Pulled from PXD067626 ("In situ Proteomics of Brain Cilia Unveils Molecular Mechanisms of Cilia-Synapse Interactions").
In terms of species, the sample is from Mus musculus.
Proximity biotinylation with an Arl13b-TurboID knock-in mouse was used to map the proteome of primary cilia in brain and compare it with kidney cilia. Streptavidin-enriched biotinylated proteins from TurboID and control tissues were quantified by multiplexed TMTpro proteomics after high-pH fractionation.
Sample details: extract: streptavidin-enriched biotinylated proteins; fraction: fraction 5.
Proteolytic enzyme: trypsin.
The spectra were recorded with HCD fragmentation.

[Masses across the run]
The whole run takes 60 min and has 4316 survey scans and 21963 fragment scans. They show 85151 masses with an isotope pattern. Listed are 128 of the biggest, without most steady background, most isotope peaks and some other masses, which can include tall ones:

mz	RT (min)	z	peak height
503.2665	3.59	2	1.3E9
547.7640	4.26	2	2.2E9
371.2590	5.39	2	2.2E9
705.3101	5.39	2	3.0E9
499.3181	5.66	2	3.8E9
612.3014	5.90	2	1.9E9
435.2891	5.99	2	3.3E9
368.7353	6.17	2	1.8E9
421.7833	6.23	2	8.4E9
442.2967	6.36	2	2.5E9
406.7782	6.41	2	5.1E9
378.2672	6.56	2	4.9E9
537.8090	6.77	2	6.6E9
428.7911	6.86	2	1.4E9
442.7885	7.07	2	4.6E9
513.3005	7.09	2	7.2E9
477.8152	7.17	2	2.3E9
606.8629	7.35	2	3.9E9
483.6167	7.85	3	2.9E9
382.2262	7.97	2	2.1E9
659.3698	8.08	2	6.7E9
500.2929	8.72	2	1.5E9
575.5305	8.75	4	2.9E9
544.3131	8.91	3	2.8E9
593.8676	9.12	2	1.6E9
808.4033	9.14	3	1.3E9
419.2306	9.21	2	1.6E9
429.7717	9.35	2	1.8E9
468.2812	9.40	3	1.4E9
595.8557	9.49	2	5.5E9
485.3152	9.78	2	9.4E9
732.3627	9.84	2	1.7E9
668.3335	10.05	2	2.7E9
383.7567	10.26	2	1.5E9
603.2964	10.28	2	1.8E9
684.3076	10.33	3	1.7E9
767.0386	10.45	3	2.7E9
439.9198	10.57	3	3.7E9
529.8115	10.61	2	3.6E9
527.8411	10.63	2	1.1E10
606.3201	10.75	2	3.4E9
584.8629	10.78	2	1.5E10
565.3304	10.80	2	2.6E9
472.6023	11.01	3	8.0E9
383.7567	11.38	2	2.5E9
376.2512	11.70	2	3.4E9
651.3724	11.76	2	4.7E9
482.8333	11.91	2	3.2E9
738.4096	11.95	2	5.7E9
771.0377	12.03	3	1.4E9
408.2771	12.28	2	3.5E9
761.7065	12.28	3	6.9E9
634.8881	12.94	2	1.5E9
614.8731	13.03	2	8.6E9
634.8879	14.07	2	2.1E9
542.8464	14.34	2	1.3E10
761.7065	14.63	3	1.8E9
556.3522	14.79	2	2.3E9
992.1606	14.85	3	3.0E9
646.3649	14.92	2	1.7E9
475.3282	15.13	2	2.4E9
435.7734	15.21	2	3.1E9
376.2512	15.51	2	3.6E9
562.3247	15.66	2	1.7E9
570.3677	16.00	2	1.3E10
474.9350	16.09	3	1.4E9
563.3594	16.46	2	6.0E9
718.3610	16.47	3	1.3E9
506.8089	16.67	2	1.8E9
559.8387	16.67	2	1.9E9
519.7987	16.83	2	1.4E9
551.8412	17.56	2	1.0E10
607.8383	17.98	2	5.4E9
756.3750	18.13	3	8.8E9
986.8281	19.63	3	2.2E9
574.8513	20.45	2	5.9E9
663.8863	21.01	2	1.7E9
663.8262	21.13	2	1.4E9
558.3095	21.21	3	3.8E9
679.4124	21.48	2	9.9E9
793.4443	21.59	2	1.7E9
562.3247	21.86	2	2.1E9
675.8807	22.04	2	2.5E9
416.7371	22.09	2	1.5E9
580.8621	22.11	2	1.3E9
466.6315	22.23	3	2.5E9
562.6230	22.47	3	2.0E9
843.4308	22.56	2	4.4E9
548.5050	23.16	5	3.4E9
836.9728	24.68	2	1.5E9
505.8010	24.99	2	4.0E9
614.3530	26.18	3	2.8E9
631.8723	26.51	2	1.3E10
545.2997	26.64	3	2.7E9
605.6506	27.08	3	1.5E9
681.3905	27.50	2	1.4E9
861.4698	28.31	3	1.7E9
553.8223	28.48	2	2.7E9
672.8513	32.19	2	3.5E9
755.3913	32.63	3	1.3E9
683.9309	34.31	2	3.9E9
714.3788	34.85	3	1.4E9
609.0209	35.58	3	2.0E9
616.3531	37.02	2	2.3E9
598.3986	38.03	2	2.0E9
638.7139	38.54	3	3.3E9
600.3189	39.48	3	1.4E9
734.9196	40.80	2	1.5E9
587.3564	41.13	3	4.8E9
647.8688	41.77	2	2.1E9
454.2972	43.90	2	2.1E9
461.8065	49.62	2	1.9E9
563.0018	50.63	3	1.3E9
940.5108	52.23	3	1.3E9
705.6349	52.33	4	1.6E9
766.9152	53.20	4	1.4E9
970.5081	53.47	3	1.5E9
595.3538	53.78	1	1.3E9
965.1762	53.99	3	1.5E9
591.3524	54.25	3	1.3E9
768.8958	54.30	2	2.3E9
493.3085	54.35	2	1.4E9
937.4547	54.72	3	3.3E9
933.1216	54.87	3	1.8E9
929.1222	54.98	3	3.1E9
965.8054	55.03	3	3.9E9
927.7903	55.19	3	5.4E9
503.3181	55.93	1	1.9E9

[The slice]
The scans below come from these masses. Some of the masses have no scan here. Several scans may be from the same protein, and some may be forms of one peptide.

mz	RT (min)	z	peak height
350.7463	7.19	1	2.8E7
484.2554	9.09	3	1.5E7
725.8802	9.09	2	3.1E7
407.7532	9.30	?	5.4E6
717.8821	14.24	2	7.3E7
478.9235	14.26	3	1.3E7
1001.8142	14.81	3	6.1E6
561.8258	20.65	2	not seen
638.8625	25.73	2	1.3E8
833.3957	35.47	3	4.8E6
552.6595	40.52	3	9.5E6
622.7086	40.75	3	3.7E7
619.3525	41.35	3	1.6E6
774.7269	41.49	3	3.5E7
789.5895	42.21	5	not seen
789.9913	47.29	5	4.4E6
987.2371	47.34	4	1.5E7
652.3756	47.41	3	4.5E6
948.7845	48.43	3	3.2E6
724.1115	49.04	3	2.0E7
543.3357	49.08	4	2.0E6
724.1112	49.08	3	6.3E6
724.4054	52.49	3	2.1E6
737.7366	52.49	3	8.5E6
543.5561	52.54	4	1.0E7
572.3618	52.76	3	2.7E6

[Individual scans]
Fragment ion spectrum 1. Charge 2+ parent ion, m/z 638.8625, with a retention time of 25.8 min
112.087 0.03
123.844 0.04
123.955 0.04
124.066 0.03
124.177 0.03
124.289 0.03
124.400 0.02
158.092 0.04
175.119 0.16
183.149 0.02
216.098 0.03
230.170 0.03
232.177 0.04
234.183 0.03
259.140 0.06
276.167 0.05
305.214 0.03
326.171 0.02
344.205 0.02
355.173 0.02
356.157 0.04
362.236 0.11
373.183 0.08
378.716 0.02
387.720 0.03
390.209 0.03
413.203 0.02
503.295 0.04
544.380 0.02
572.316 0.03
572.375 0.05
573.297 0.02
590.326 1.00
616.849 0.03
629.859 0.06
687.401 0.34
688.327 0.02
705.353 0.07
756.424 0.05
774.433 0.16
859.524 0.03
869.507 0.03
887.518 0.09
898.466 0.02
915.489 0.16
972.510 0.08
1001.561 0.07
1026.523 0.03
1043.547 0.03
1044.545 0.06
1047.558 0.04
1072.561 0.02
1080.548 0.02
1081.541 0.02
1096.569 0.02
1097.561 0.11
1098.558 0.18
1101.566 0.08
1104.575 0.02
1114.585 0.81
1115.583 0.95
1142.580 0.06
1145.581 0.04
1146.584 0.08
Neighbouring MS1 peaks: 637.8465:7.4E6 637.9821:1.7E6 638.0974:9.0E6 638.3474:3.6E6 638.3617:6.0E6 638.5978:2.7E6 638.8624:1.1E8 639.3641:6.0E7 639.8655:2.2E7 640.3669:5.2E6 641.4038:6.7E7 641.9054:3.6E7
Peptide call: [TMTpro]-GPLDSLNTR, 0.99
Interpreted peaks:
112.087,immonium R-NH3
158.092,y1-NH3
175.119,y1
216.098,int NT
259.140,y2-NH3
276.167,y2
305.214,cleaved tag
326.171,int PLD
362.236,b1
373.183,y3-NH3
390.209,y3
413.203,int PLDS
503.295,y4
544.380,a3
572.316,y5-H2O
572.375,b3
573.297,y5-NH3
590.326,y5
629.859,parent-H2O 2+
687.401,b4
688.327,y6-NH3
705.353,y6
756.424,b5-H2O
774.433,b5
859.524,a6
869.507,b6-H2O
887.518,b6
898.466,y8-NH3
915.489,y8
1001.561,b7

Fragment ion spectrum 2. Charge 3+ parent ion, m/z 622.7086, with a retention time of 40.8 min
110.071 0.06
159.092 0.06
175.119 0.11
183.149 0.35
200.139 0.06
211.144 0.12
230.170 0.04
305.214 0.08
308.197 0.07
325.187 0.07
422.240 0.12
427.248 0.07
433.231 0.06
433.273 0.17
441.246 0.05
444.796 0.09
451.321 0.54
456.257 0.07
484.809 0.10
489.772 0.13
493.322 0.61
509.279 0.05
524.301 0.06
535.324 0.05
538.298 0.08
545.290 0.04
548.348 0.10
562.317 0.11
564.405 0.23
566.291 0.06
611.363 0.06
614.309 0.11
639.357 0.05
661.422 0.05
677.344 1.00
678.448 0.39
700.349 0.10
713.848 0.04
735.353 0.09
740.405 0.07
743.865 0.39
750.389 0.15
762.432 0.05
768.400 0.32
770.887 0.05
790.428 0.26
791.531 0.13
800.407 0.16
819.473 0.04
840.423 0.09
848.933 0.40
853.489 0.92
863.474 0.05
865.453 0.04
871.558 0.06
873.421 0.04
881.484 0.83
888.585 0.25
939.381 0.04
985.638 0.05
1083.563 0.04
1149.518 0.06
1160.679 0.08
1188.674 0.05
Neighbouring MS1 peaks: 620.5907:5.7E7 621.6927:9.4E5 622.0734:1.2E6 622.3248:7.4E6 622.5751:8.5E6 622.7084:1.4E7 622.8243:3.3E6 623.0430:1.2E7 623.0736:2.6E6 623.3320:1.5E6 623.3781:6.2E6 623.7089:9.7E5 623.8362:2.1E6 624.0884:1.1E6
Peptide call: IEGRPGASLPPLNLK[TMTpro], 0.99
Interpreted peaks:
183.149,int LP-CO
211.144,int LP
305.214,cleaved tag
308.197,int LPP
325.187,int PLN
422.240,int PPLN
441.246,b9 2+
444.796,y5 2+
451.321,y1
456.257,b4
484.809,y6-NH3 2+
489.772,b10 2+
493.322,y6 2+
535.324,int PPLNL
538.298,b11 2+
564.405,y2
661.422,y3-NH3
678.448,y3
740.405,a8
750.389,b8-H2O
768.400,b8
791.531,y4
853.489,a9
863.474,b9-H2O
871.558,y5-NH3
881.484,b9
888.585,y5
985.638,y6
1160.679,a12
1188.674,b12

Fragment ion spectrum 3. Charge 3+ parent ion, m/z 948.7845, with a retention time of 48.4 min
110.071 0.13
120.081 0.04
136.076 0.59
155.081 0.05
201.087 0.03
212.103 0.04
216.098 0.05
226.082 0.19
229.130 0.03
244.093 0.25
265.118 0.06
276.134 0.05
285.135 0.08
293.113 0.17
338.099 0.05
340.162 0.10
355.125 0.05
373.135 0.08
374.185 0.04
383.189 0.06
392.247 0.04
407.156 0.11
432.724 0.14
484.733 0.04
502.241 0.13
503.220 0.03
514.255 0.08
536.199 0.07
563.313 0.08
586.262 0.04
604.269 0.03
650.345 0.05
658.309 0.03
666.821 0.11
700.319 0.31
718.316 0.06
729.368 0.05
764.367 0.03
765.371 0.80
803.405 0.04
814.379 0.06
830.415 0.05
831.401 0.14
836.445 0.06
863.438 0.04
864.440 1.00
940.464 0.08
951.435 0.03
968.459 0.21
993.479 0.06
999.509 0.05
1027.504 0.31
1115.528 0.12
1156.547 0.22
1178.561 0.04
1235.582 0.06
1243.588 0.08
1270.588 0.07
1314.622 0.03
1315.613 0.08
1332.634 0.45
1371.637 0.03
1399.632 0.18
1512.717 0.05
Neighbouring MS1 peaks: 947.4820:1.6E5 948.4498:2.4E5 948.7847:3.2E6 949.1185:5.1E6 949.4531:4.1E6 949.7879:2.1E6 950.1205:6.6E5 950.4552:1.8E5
Peptide call: [TMTpro]-SGNSDVYENEIPGGQYTNLHFQA, 0.99
Interpreted peaks:
110.071,immonium H
120.081,immonium F
136.076,immonium Y
155.081,int PG
201.087,y2-NH3
212.103,int PGG
216.098,int TN
226.082,int EN-H2O
244.093,int EN
265.118,int YT
276.134,int FQ
285.135,int HF
293.113,int YE
340.162,int PGGQ
355.125,int ENE-H2O
373.135,int ENE
392.247,b1
407.156,int YEN
502.241,y4
536.199,int YENE
563.313,b3
650.345,b4
658.309,y12-NH3 2+
666.821,y12 2+
729.368,y6
765.371,b5
830.415,y7
836.445,a6
864.440,b6
993.479,y8
999.509,a7
1027.504,b7
1156.547,b8
1178.561,y10
1235.582,y11
1270.588,b9
1314.622,y12-H2O
1315.613,y12-NH3
1332.634,y12
1371.637,a10
1399.632,b10
1512.717,b11

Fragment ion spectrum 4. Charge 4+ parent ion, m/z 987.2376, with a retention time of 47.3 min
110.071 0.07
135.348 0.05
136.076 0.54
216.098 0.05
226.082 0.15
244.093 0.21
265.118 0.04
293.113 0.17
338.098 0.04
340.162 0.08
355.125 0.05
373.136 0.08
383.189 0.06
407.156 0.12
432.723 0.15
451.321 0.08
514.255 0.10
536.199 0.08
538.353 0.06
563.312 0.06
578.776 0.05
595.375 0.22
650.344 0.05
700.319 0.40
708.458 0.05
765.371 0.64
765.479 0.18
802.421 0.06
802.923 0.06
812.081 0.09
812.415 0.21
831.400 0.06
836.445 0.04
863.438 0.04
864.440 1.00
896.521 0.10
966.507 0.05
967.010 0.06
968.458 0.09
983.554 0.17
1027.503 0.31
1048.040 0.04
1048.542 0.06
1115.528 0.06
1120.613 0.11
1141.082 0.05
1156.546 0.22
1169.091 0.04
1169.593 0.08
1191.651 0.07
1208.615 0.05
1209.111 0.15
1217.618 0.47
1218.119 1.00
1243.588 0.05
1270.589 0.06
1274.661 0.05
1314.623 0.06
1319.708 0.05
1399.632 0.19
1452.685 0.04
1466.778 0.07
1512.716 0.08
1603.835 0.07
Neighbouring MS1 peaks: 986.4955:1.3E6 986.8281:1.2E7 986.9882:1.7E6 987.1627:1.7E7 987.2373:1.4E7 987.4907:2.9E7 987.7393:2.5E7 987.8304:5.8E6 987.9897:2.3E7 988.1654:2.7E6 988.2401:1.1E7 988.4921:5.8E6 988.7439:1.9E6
Relative to scan 3, this peptide measures about 1101.59 Da heavier. Recurring here: that scan's b4, b5, b6, b7, b8, b9, b10 and b11. Moved by the same mass, divided by the ion's charge: that scan's y4 to 1603.835 (y12 here), y12 2+ to 1217.618 (y20 2+ here).
Peptide call: [TMTpro]-SGNSDVYENEIPGGQYTNLHFQAHSMGLGSK[TMTpro], 0.99
Interpreted peaks:
110.071,immonium H
136.076,immonium Y
216.098,int TN
226.082,int EN-H2O
244.093,int EN
265.118,int YT
293.113,int YE
340.162,int PGGQ
355.125,int ENE-H2O
373.136,int ENE
407.156,int YEN
451.321,y1
536.199,int YENE
538.353,y2
563.312,b3
595.375,y3
650.344,b4
708.458,y4
765.371,b5
765.479,y5
802.421,y12 2+
802.923,y12 2+ isotope
812.081,y20 3+
812.415,y20 3+ isotope
836.445,a6
864.440,b6
896.521,y6
966.507,y15 2+
967.010,y15 2+ isotope
983.554,y7
1027.503,b7
1048.040,y16 2+
1048.542,y16 2+ isotope
1120.613,y8
1156.546,b8
1169.091,y19 2+
1169.593,y19 2+ isotope
1191.651,y9
1208.615,y20-H2O 2+
1209.111,y20-NH3 2+
1217.618,y20 2+
1218.119,y20 2+ isotope
1270.589,b9
1319.708,y10
1399.632,b10
1466.778,y11
1512.716,b11
1603.835,y12

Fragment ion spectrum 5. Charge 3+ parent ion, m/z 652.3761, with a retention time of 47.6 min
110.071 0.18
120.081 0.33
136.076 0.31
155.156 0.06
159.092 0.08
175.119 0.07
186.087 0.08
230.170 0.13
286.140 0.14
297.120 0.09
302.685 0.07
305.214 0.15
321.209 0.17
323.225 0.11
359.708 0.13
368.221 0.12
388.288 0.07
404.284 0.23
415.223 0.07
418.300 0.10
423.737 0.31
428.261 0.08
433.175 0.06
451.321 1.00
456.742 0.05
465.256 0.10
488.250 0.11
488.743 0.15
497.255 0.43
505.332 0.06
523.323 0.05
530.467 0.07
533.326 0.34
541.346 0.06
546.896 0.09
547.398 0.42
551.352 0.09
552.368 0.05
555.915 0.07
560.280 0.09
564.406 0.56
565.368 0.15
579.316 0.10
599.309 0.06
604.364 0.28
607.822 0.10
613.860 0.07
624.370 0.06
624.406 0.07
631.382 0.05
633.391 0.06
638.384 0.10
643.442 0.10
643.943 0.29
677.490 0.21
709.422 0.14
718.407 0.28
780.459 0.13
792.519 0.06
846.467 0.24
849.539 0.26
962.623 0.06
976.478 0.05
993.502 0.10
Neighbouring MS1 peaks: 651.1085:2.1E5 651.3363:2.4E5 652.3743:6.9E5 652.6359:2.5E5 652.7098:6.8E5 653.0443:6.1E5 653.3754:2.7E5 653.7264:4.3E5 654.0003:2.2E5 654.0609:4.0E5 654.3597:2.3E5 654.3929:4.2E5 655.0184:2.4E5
Peptide call: [TMTpro]-VEANQM[Oxidation]LGDLIK[TMTpro], 0.99
Interpreted peaks:
286.140,int LGD
305.214,cleaved tag
404.284,b1
433.175,int M[Oxidation]LGD
451.321,y1
505.332,a2
533.326,b2
564.406,y2
604.364,b3
677.490,y3
718.407,b4
792.519,y4
846.467,b5
849.539,y5
962.623,y6
976.478,b6-NH3
993.502,b6

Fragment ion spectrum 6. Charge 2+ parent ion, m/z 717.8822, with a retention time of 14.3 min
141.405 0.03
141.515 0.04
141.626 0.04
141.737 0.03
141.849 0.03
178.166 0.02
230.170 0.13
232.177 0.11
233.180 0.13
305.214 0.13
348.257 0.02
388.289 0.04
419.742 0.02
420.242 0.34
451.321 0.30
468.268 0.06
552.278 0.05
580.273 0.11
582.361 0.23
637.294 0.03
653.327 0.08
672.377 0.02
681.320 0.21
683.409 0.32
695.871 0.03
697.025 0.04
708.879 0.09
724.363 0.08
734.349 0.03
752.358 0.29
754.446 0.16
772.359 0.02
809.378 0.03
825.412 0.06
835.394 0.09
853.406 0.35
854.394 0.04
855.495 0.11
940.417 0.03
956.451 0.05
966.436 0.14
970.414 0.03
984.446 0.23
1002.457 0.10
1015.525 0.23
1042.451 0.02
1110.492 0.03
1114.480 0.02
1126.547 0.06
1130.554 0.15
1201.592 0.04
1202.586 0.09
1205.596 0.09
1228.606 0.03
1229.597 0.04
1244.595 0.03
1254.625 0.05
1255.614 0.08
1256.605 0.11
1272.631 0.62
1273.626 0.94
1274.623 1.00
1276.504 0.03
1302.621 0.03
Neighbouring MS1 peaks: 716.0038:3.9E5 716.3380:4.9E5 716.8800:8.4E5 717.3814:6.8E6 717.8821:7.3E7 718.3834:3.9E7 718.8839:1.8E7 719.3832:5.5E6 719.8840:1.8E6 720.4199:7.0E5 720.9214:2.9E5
Peptide call: [TMTpro]-DC[Carbamidomethyl]TATMK[TMTpro], 0.99
Interpreted peaks:
305.214,cleaved tag
419.742,y5-NH3 2+
420.242,b1
451.321,y1
552.278,a2
580.273,b2
582.361,y2
653.327,a3
681.320,b3
683.409,y3
708.879,parent-H2O 2+
724.363,a4
734.349,b4-H2O
752.358,b4
754.446,y4
825.412,a5
835.394,b5-H2O
853.406,b5
855.495,y5
956.451,a6
966.436,b6-H2O
984.446,b6
1015.525,y6

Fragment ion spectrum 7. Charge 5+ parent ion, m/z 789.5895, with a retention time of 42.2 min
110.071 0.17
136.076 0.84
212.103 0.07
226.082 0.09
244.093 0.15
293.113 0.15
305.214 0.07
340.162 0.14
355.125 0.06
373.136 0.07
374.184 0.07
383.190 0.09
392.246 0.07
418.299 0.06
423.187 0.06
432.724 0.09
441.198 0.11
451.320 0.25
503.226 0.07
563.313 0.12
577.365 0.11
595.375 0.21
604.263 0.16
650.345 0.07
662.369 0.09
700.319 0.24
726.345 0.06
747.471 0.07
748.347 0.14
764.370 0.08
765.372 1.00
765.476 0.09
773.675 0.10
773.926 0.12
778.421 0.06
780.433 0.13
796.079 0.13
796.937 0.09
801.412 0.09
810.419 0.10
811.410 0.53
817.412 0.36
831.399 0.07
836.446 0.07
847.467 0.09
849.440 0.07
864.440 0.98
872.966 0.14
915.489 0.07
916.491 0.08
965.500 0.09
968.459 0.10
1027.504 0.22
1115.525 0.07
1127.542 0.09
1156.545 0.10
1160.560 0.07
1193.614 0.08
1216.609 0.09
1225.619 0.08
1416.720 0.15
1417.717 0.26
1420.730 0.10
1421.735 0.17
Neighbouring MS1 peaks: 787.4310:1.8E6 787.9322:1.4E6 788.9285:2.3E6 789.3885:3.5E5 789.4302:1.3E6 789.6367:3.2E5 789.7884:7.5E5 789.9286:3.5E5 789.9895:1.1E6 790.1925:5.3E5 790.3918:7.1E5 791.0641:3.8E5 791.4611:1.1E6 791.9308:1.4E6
Peptide call: unassigned

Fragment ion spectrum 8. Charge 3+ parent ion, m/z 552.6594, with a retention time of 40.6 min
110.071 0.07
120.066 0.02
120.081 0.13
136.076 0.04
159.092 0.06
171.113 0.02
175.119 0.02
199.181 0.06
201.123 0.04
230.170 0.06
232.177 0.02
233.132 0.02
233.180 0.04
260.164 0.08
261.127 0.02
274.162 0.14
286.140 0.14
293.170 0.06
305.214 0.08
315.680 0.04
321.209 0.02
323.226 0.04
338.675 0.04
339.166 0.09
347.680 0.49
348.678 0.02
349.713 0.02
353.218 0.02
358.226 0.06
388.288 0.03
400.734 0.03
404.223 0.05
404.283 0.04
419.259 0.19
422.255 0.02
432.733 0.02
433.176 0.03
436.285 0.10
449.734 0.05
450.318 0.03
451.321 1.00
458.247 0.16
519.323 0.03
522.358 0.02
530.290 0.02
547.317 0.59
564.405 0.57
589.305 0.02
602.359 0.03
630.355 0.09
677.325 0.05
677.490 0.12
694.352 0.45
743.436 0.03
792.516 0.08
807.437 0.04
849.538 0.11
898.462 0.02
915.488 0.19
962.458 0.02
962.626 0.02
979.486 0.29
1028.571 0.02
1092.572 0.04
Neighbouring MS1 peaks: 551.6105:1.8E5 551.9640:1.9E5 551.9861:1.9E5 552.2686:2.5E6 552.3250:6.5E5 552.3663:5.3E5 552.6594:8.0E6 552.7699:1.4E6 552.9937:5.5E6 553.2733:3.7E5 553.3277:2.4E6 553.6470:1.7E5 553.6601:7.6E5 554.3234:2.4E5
Compared with scan 5, the neutral mass is about 299.15 Da lighter. The peaks in common include scan 5's y1, y2, y3, y4, y5 and y6. Moved by the same mass: scan 5's b4 to 419.259 (b1 here), b5 to 547.317 (b2 here), b6 to 694.352 (b3 here).
Peptide call: [TMTpro]-NQM[Oxidation]LGDLIK[TMTpro], 0.99
Interpreted peaks:
171.113,int LG
233.132,int M[Oxidation]L-CO
261.127,int M[Oxidation]L
286.140,int LGD
305.214,cleaved tag
419.259,b1
433.176,int M[Oxidation]LGD
451.321,y1
519.323,a2
530.290,b2-NH3
547.317,b2
564.405,y2
630.355,b3-CH4SO
677.325,b3-NH3
677.490,y3
694.352,b3
743.436,b4-CH4SO
792.516,y4
807.437,b4
849.538,y5
915.488,b6-CH4SO
962.458,b6-NH3
962.626,y6
979.486,b6
1028.571,b7-CH4SO
1092.572,b7

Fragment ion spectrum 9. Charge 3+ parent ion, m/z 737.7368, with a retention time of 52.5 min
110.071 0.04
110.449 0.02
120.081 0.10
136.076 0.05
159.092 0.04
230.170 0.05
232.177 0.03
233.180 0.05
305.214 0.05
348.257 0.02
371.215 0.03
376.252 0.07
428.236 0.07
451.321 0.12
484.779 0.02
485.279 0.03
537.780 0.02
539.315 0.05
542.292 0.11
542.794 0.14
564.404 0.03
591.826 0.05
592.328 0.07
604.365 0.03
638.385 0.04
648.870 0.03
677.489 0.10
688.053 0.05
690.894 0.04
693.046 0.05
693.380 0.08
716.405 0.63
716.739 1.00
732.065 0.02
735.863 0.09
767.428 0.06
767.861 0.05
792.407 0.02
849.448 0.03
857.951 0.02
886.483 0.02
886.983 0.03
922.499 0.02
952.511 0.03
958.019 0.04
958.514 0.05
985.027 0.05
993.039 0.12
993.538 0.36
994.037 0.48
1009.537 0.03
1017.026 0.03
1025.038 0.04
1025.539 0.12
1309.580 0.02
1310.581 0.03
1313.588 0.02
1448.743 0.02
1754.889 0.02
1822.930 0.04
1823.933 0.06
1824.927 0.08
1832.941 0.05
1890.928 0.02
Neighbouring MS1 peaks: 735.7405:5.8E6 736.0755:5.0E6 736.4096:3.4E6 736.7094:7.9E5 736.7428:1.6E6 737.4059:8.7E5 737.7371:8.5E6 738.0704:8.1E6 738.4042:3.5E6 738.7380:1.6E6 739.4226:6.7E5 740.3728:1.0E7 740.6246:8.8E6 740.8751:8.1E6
Peptide call: [TMTpro]-AYVEANQM[Oxidation]LGDLIK[TMTpro] + a sodium ion in place of a proton (+21.982 Da) (site open), 0.40
Interpreted peaks:
136.076,immonium Y
305.214,cleaved tag
348.257,a1
376.252,b1
451.321,y1
539.315,b2
564.404,y2
638.385,b3
677.489,y3
716.405,parent-CH4SO 3+
716.739,parent-CH4SO 3+ isotope
732.065,parent-NH3 3+
767.428,b4
952.511,b6

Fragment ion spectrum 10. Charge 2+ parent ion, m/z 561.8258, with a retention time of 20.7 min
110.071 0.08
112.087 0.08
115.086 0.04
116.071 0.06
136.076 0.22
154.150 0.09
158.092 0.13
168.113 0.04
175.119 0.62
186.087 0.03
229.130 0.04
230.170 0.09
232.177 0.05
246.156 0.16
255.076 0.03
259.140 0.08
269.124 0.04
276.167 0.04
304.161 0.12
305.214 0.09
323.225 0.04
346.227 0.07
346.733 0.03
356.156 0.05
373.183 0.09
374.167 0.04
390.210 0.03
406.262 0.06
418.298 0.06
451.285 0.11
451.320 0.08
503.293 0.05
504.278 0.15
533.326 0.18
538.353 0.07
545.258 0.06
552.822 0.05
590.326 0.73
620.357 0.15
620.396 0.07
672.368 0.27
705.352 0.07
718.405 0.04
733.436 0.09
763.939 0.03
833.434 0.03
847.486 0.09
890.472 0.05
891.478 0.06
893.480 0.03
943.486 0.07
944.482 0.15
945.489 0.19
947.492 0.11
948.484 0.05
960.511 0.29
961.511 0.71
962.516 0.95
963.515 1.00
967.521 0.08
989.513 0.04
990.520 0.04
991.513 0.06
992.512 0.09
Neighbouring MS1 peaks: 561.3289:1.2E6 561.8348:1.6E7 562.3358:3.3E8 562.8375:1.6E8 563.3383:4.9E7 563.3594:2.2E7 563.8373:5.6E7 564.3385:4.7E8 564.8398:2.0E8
Relative to scan 1, this peptide measures about 154.07 Da lighter. Recurring here: scan 1's y1, y2, y3, y4, y5 and y6. Shifted by that mass: that scan's b3 to 418.298 (b1 here), b4 to 533.326 (b2 here), b5 to 620.357 (b3 here), b6 to 733.436 (b4 here), b7 to 847.486 (b5 here).
Peptide call: [TMTpro]-LDSLNTR, 0.99
Interpreted peaks:
112.087,immonium R-NH3
158.092,y1-NH3
175.119,y1
259.140,y2-NH3
276.167,y2
305.214,cleaved tag
373.183,y3-NH3
390.210,y3
418.298,b1
503.293,y4
533.326,b2
552.822,parent-H2O 2+
590.326,y5
620.357,b3
705.352,y6
733.436,b4
847.486,b5

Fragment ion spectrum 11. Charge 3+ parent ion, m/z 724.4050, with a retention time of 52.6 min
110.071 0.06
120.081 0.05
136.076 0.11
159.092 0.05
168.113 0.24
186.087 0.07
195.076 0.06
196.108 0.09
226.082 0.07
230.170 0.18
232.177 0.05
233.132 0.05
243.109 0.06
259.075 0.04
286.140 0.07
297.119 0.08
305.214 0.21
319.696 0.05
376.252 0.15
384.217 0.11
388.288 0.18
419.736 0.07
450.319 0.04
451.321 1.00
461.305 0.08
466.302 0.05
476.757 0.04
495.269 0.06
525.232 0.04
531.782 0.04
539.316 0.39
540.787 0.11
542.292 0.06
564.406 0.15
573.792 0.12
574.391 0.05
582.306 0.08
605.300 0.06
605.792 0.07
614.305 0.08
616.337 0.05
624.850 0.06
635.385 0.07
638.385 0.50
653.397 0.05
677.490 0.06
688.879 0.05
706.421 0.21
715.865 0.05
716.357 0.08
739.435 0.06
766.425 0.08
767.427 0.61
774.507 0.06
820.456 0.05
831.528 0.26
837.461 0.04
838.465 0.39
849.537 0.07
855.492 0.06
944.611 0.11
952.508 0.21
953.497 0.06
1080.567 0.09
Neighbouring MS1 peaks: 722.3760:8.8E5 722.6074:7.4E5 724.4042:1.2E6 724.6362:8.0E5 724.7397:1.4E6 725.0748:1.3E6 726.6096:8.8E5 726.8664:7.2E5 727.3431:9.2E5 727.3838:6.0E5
Against scan 5, this peptide measures about 216.09 Da heavier. Recurring here: that scan's y1, y2 and y3.
Peptide call: [TMTpro]-AYVEANQM[Oxidation]LGD[Dehydrated]LIK[TMTpro], 0.90
Interpreted peaks:
136.076,immonium Y
186.087,int AN
243.109,int NQ
305.214,cleaved tag
376.252,b1
451.321,y1
539.316,b2
564.406,y2
638.385,b3
677.490,y3
739.435,a4
767.427,b4
774.507,y4
820.456,b5-H2O
831.528,y5
838.465,b5
944.611,y6
952.508,b6
1080.567,b7

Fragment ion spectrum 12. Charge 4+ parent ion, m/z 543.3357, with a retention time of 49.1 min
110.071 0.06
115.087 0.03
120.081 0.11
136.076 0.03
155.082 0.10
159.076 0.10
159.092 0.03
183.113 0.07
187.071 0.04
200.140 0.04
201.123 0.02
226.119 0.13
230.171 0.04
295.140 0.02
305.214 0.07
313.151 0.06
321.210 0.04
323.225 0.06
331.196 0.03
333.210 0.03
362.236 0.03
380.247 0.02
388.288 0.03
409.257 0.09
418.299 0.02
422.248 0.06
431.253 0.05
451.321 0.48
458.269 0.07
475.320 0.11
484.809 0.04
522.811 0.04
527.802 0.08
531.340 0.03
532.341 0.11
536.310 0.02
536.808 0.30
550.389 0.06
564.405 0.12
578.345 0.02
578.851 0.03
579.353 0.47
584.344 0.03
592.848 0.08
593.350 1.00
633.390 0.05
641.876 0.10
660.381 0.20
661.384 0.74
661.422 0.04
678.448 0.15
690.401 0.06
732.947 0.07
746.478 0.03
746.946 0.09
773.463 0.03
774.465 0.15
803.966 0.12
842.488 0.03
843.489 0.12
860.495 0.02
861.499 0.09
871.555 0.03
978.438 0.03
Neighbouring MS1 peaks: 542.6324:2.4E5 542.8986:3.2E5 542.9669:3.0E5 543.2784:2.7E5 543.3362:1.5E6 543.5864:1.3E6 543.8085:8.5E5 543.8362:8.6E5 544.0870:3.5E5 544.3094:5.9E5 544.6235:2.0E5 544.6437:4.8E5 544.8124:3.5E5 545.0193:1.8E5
Relative to scan 2, the neutral mass is about 304.21 Da heavier. Shared peaks include scan 2's y1, y2 and y3. Shifted by that mass, divided by the ion's charge: scan 2's b9 2+ to 593.350, b10 2+ to 641.876, b11 2+ to 690.401.
Peptide call: [TMTpro]-IEGRPGASLPPLNLK[TMTpro], 0.99
Interpreted peaks:
155.082,int PG
159.076,int AS
183.113,int SL-H2O
187.071,int EG
201.123,int SL
226.119,int PGA
305.214,cleaved tag
313.151,int PGAS
418.299,b1
451.321,y1
484.809,y6-NH3 2+
527.802,b8-H2O 2+
536.808,b8 2+
564.405,y2
584.344,b9-H2O 2+
593.350,b9 2+
641.876,b10 2+
661.422,y3-NH3
678.448,y3
690.401,b11 2+
746.946,b12 2+
803.966,b13 2+
871.555,y5-NH3

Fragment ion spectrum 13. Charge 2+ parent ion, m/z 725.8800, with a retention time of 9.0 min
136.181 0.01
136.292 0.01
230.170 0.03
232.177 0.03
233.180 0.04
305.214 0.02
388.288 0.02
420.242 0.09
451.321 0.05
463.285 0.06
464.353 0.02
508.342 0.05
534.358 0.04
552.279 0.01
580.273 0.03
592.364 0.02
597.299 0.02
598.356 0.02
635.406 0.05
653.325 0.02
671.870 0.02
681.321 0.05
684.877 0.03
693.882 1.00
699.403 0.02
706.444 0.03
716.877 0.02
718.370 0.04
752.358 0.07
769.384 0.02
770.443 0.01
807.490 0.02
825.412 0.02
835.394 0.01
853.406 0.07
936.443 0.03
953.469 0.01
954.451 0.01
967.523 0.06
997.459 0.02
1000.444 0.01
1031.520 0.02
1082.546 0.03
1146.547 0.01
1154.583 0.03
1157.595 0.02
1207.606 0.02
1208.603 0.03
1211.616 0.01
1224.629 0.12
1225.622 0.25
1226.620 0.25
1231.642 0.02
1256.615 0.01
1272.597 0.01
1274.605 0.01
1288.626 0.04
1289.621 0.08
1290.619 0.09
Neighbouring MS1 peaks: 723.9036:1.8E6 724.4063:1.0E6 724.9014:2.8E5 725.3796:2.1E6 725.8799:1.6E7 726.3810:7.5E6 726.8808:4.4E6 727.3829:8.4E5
Relative to scan 6, this peptide measures about 16.00 Da heavier. Shared peaks include scan 6's b1, b2, b3, b4, b5 and y1. Moved by the same mass: scan 6's b6 to 1000.444, y2 to 598.356, y3 to 699.403, y4 to 770.443, y6 to 1031.520.
Peptide call: [TMTpro]-DC[Carbamidomethyl]TATM[Oxidation]K[TMTpro], 0.99
Interpreted peaks:
305.214,cleaved tag
420.242,b1
451.321,y1
534.358,y2-CH4SO
552.279,a2
580.273,b2
598.356,y2
635.406,y3-CH4SO
653.325,a3
681.321,b3
693.882,parent-CH4SO 2+
699.403,y3
706.444,y4-CH4SO
716.877,parent-H2O 2+
752.358,b4
770.443,y4
807.490,y5-CH4SO
825.412,a5
835.394,b5-H2O
853.406,b5
936.443,b6-CH4SO
967.523,y6-CH4SO
1000.444,b6
1031.520,y6

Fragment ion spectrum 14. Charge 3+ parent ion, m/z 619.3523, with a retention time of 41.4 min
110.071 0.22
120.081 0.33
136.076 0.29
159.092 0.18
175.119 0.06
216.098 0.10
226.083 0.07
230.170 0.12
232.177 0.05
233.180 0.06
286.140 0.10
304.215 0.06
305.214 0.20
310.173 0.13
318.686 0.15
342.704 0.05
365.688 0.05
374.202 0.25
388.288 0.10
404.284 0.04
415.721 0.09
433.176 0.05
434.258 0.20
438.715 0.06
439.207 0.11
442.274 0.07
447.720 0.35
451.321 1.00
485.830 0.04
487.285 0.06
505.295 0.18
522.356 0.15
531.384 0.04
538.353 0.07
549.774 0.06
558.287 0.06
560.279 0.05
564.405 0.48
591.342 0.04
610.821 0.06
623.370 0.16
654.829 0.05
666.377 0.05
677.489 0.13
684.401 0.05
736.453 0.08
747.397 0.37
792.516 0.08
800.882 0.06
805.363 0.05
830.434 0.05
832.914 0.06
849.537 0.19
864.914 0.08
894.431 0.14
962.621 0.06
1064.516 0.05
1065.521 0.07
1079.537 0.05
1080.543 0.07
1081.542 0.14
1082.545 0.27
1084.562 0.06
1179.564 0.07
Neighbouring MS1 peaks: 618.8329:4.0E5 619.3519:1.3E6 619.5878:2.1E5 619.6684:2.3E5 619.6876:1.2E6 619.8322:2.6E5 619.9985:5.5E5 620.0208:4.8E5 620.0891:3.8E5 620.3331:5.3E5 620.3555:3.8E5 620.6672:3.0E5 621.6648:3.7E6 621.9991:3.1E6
Against scan 5, this peptide measures about 99.07 Da lighter. Recurring here: scan 5's y1, y2, y3, y4, y5 and y6. Moved by the same mass: scan 5's b2 to 434.258 (b1 here), b3 to 505.295 (b2 here), b5 to 747.397 (b4 here), b6 to 894.431 (b5 here).
Peptide call: [TMTpro]-EANQM[Oxidation]LGDLIK[TMTpro], 0.99
Interpreted peaks:
286.140,int LGD
305.214,cleaved tag
433.176,int M[Oxidation]LGD
434.258,b1
451.321,y1
487.285,b2-H2O
505.295,b2
564.405,y2
591.342,a3
677.489,y3
747.397,b4
792.516,y4
830.434,b5-CH4SO
849.537,y5
894.431,b5
962.621,y6
1179.564,b8

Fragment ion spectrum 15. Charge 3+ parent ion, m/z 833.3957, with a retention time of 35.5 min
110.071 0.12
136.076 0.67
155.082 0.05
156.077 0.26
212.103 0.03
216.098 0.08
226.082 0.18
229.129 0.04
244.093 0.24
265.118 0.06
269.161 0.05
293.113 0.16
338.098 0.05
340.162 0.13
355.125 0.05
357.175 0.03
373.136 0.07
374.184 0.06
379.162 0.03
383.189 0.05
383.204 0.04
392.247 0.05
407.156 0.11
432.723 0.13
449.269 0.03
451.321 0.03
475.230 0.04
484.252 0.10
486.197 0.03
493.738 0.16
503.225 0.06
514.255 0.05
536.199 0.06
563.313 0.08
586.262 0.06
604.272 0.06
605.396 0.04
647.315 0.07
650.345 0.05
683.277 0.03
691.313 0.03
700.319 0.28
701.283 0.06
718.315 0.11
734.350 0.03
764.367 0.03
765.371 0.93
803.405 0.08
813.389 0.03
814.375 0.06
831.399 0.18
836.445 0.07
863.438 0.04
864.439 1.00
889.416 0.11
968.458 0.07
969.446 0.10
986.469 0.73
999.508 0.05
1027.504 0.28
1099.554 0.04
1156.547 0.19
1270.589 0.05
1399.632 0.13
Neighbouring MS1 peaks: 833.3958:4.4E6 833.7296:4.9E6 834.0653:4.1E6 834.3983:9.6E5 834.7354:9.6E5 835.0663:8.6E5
Relative to scan 3, this peptide measures about 346.17 Da lighter. Recurring here: that scan's b3, b4, b5, b6, b7, b8, b9 and b10. Shifted by that mass: scan 3's y4 to 156.077 (y1 here), y6 to 383.204 (y3 here), y7 to 484.252 (y4 here), y8 to 647.315 (y5 here), y11 to 889.416 (y8 here).
Peptide call: [TMTpro]-SGNSDVYENEIPGGQYTNLH, 0.99
Interpreted peaks:
110.071,immonium H
136.076,immonium Y
155.082,int PG
156.077,y1
212.103,int PGG
216.098,int TN
226.082,int EN-H2O
244.093,int EN
265.118,int YT
269.161,y2
293.113,int YE
340.162,int PGGQ
355.125,int ENE-H2O
357.175,int NEI
373.136,int ENE
379.162,int YTN
383.204,y3
392.247,b1
407.156,int YEN
449.269,b2
484.252,y4
493.738,y9 2+
503.225,int PGGQY
536.199,int YENE
563.313,b3
604.272,int PGGQYT
647.315,y5
650.345,b4
765.371,b5
836.445,a6
864.439,b6
889.416,y8
969.446,y9-NH3
986.469,y9
999.508,a7
1027.504,b7
1099.554,y10
1156.547,b8
1270.589,b9
1399.632,b10

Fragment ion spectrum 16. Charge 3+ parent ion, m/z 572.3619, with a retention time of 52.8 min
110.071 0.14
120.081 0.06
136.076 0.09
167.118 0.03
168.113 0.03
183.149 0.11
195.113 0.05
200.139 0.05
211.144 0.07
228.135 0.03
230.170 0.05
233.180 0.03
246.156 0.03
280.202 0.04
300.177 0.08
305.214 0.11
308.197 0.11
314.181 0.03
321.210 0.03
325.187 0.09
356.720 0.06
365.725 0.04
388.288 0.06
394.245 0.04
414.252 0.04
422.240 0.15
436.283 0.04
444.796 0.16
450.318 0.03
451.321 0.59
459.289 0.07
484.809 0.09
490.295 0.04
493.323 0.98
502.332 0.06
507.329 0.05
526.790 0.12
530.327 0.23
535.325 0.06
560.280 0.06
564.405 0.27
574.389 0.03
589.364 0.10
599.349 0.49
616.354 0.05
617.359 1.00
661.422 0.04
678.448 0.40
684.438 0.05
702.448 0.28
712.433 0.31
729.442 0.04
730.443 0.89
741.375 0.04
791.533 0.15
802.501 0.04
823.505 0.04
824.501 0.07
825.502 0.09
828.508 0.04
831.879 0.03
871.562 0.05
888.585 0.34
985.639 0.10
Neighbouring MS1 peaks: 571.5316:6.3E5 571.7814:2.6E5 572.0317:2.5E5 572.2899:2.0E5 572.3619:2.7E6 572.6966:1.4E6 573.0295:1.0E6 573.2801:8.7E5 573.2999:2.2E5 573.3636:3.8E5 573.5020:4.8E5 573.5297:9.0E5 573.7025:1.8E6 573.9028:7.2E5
Relative to scan 2, the neutral mass is about 151.04 Da lighter. Recurring here: scan 2's y1, y2, y3, y4, y5, y5 2+, y6 and y6 2+. Moved by the same mass: scan 2's b8 to 617.359 (b4 here), b9 to 730.443 (b5 here).
Peptide call: [TMTpro]-PGASLPPLNLK[TMTpro], 0.99
Interpreted peaks:
167.118,int PP-CO
183.149,int LP-CO
195.113,int PP
200.139,int LN-CO
211.144,int LP
228.135,int LN
305.214,cleaved tag
308.197,int LPP
325.187,int PLN
422.240,int PPLN
436.283,y5-NH3 2+
444.796,y5 2+
451.321,y1
459.289,b2
484.809,y6-NH3 2+
493.323,y6 2+
502.332,a3
530.327,b3
535.325,int PPLNL
564.405,y2
589.364,a4
599.349,b4-H2O
617.359,b4
661.422,y3-NH3
678.448,y3
702.448,a5
712.433,b5-H2O
730.443,b5
791.533,y4
871.562,y5-NH3
888.585,y5
985.639,y6

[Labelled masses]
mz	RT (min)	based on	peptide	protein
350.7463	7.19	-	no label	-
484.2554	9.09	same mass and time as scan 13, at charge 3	[TMTpro]-DC[Carbamidomethyl]TATM[Oxidation]K[TMTpro]	Pc
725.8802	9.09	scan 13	[TMTpro]-DC[Carbamidomethyl]TATM[Oxidation]K[TMTpro]	Pc
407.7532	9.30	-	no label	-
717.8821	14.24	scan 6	[TMTpro]-DC[Carbamidomethyl]TATMK[TMTpro]	Pc
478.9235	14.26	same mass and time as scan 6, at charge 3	[TMTpro]-DC[Carbamidomethyl]TATMK[TMTpro]	Pc
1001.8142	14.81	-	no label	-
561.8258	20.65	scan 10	[TMTpro]-LDSLNTR	Pc
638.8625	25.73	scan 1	[TMTpro]-GPLDSLNTR	Pc
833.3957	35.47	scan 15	[TMTpro]-SGNSDVYENEIPGGQYTNLH	Pc
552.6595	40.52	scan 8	[TMTpro]-NQM[Oxidation]LGDLIK[TMTpro]	Pc
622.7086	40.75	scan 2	IEGRPGASLPPLNLK[TMTpro]	Pc
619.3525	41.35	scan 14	[TMTpro]-EANQM[Oxidation]LGDLIK[TMTpro]	Pc
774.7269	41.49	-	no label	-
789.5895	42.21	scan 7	no label	-
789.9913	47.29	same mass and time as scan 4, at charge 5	[TMTpro]-SGNSDVYENEIPGGQYTNLHFQAHSMGLGSK[TMTpro]	Pc
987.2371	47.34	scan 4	[TMTpro]-SGNSDVYENEIPGGQYTNLHFQAHSMGLGSK[TMTpro]	Pc
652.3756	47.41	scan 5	[TMTpro]-VEANQM[Oxidation]LGDLIK[TMTpro]	Pc
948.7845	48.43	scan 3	[TMTpro]-SGNSDVYENEIPGGQYTNLHFQA	Pc
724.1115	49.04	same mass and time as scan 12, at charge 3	[TMTpro]-IEGRPGASLPPLNLK[TMTpro]	Pc
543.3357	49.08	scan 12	[TMTpro]-IEGRPGASLPPLNLK[TMTpro]	Pc
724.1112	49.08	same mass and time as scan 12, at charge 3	[TMTpro]-IEGRPGASLPPLNLK[TMTpro]	Pc
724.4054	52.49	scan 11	[TMTpro]-AYVEANQM[Oxidation]LGD[Dehydrated]LIK[TMTpro]	Pc
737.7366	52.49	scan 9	[TMTpro]-AYVEANQM[Oxidation]LGDLIK[TMTpro] with a sodium ion in place of a proton (+21.982 Da); the site is not settled (only a guess)	Pc, if the peptide is right
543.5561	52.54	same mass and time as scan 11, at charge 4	[TMTpro]-AYVEANQM[Oxidation]LGD[Dehydrated]LIK[TMTpro]	Pc
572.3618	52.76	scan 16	[TMTpro]-PGASLPPLNLK[TMTpro]	Pc

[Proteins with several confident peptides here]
- Scans 1, 2, 3, 4, 5, 6, 8, 10, 11, 12, 13, 14, 15 and 16: 12 peptides of Pyruvate carboxylase, mitochondrial (Pc, Q05920). These scans cover residues 849-886, 893-906, 974-988 and 1028-1036 of its 1178 residues. Scan 9 may belong here too.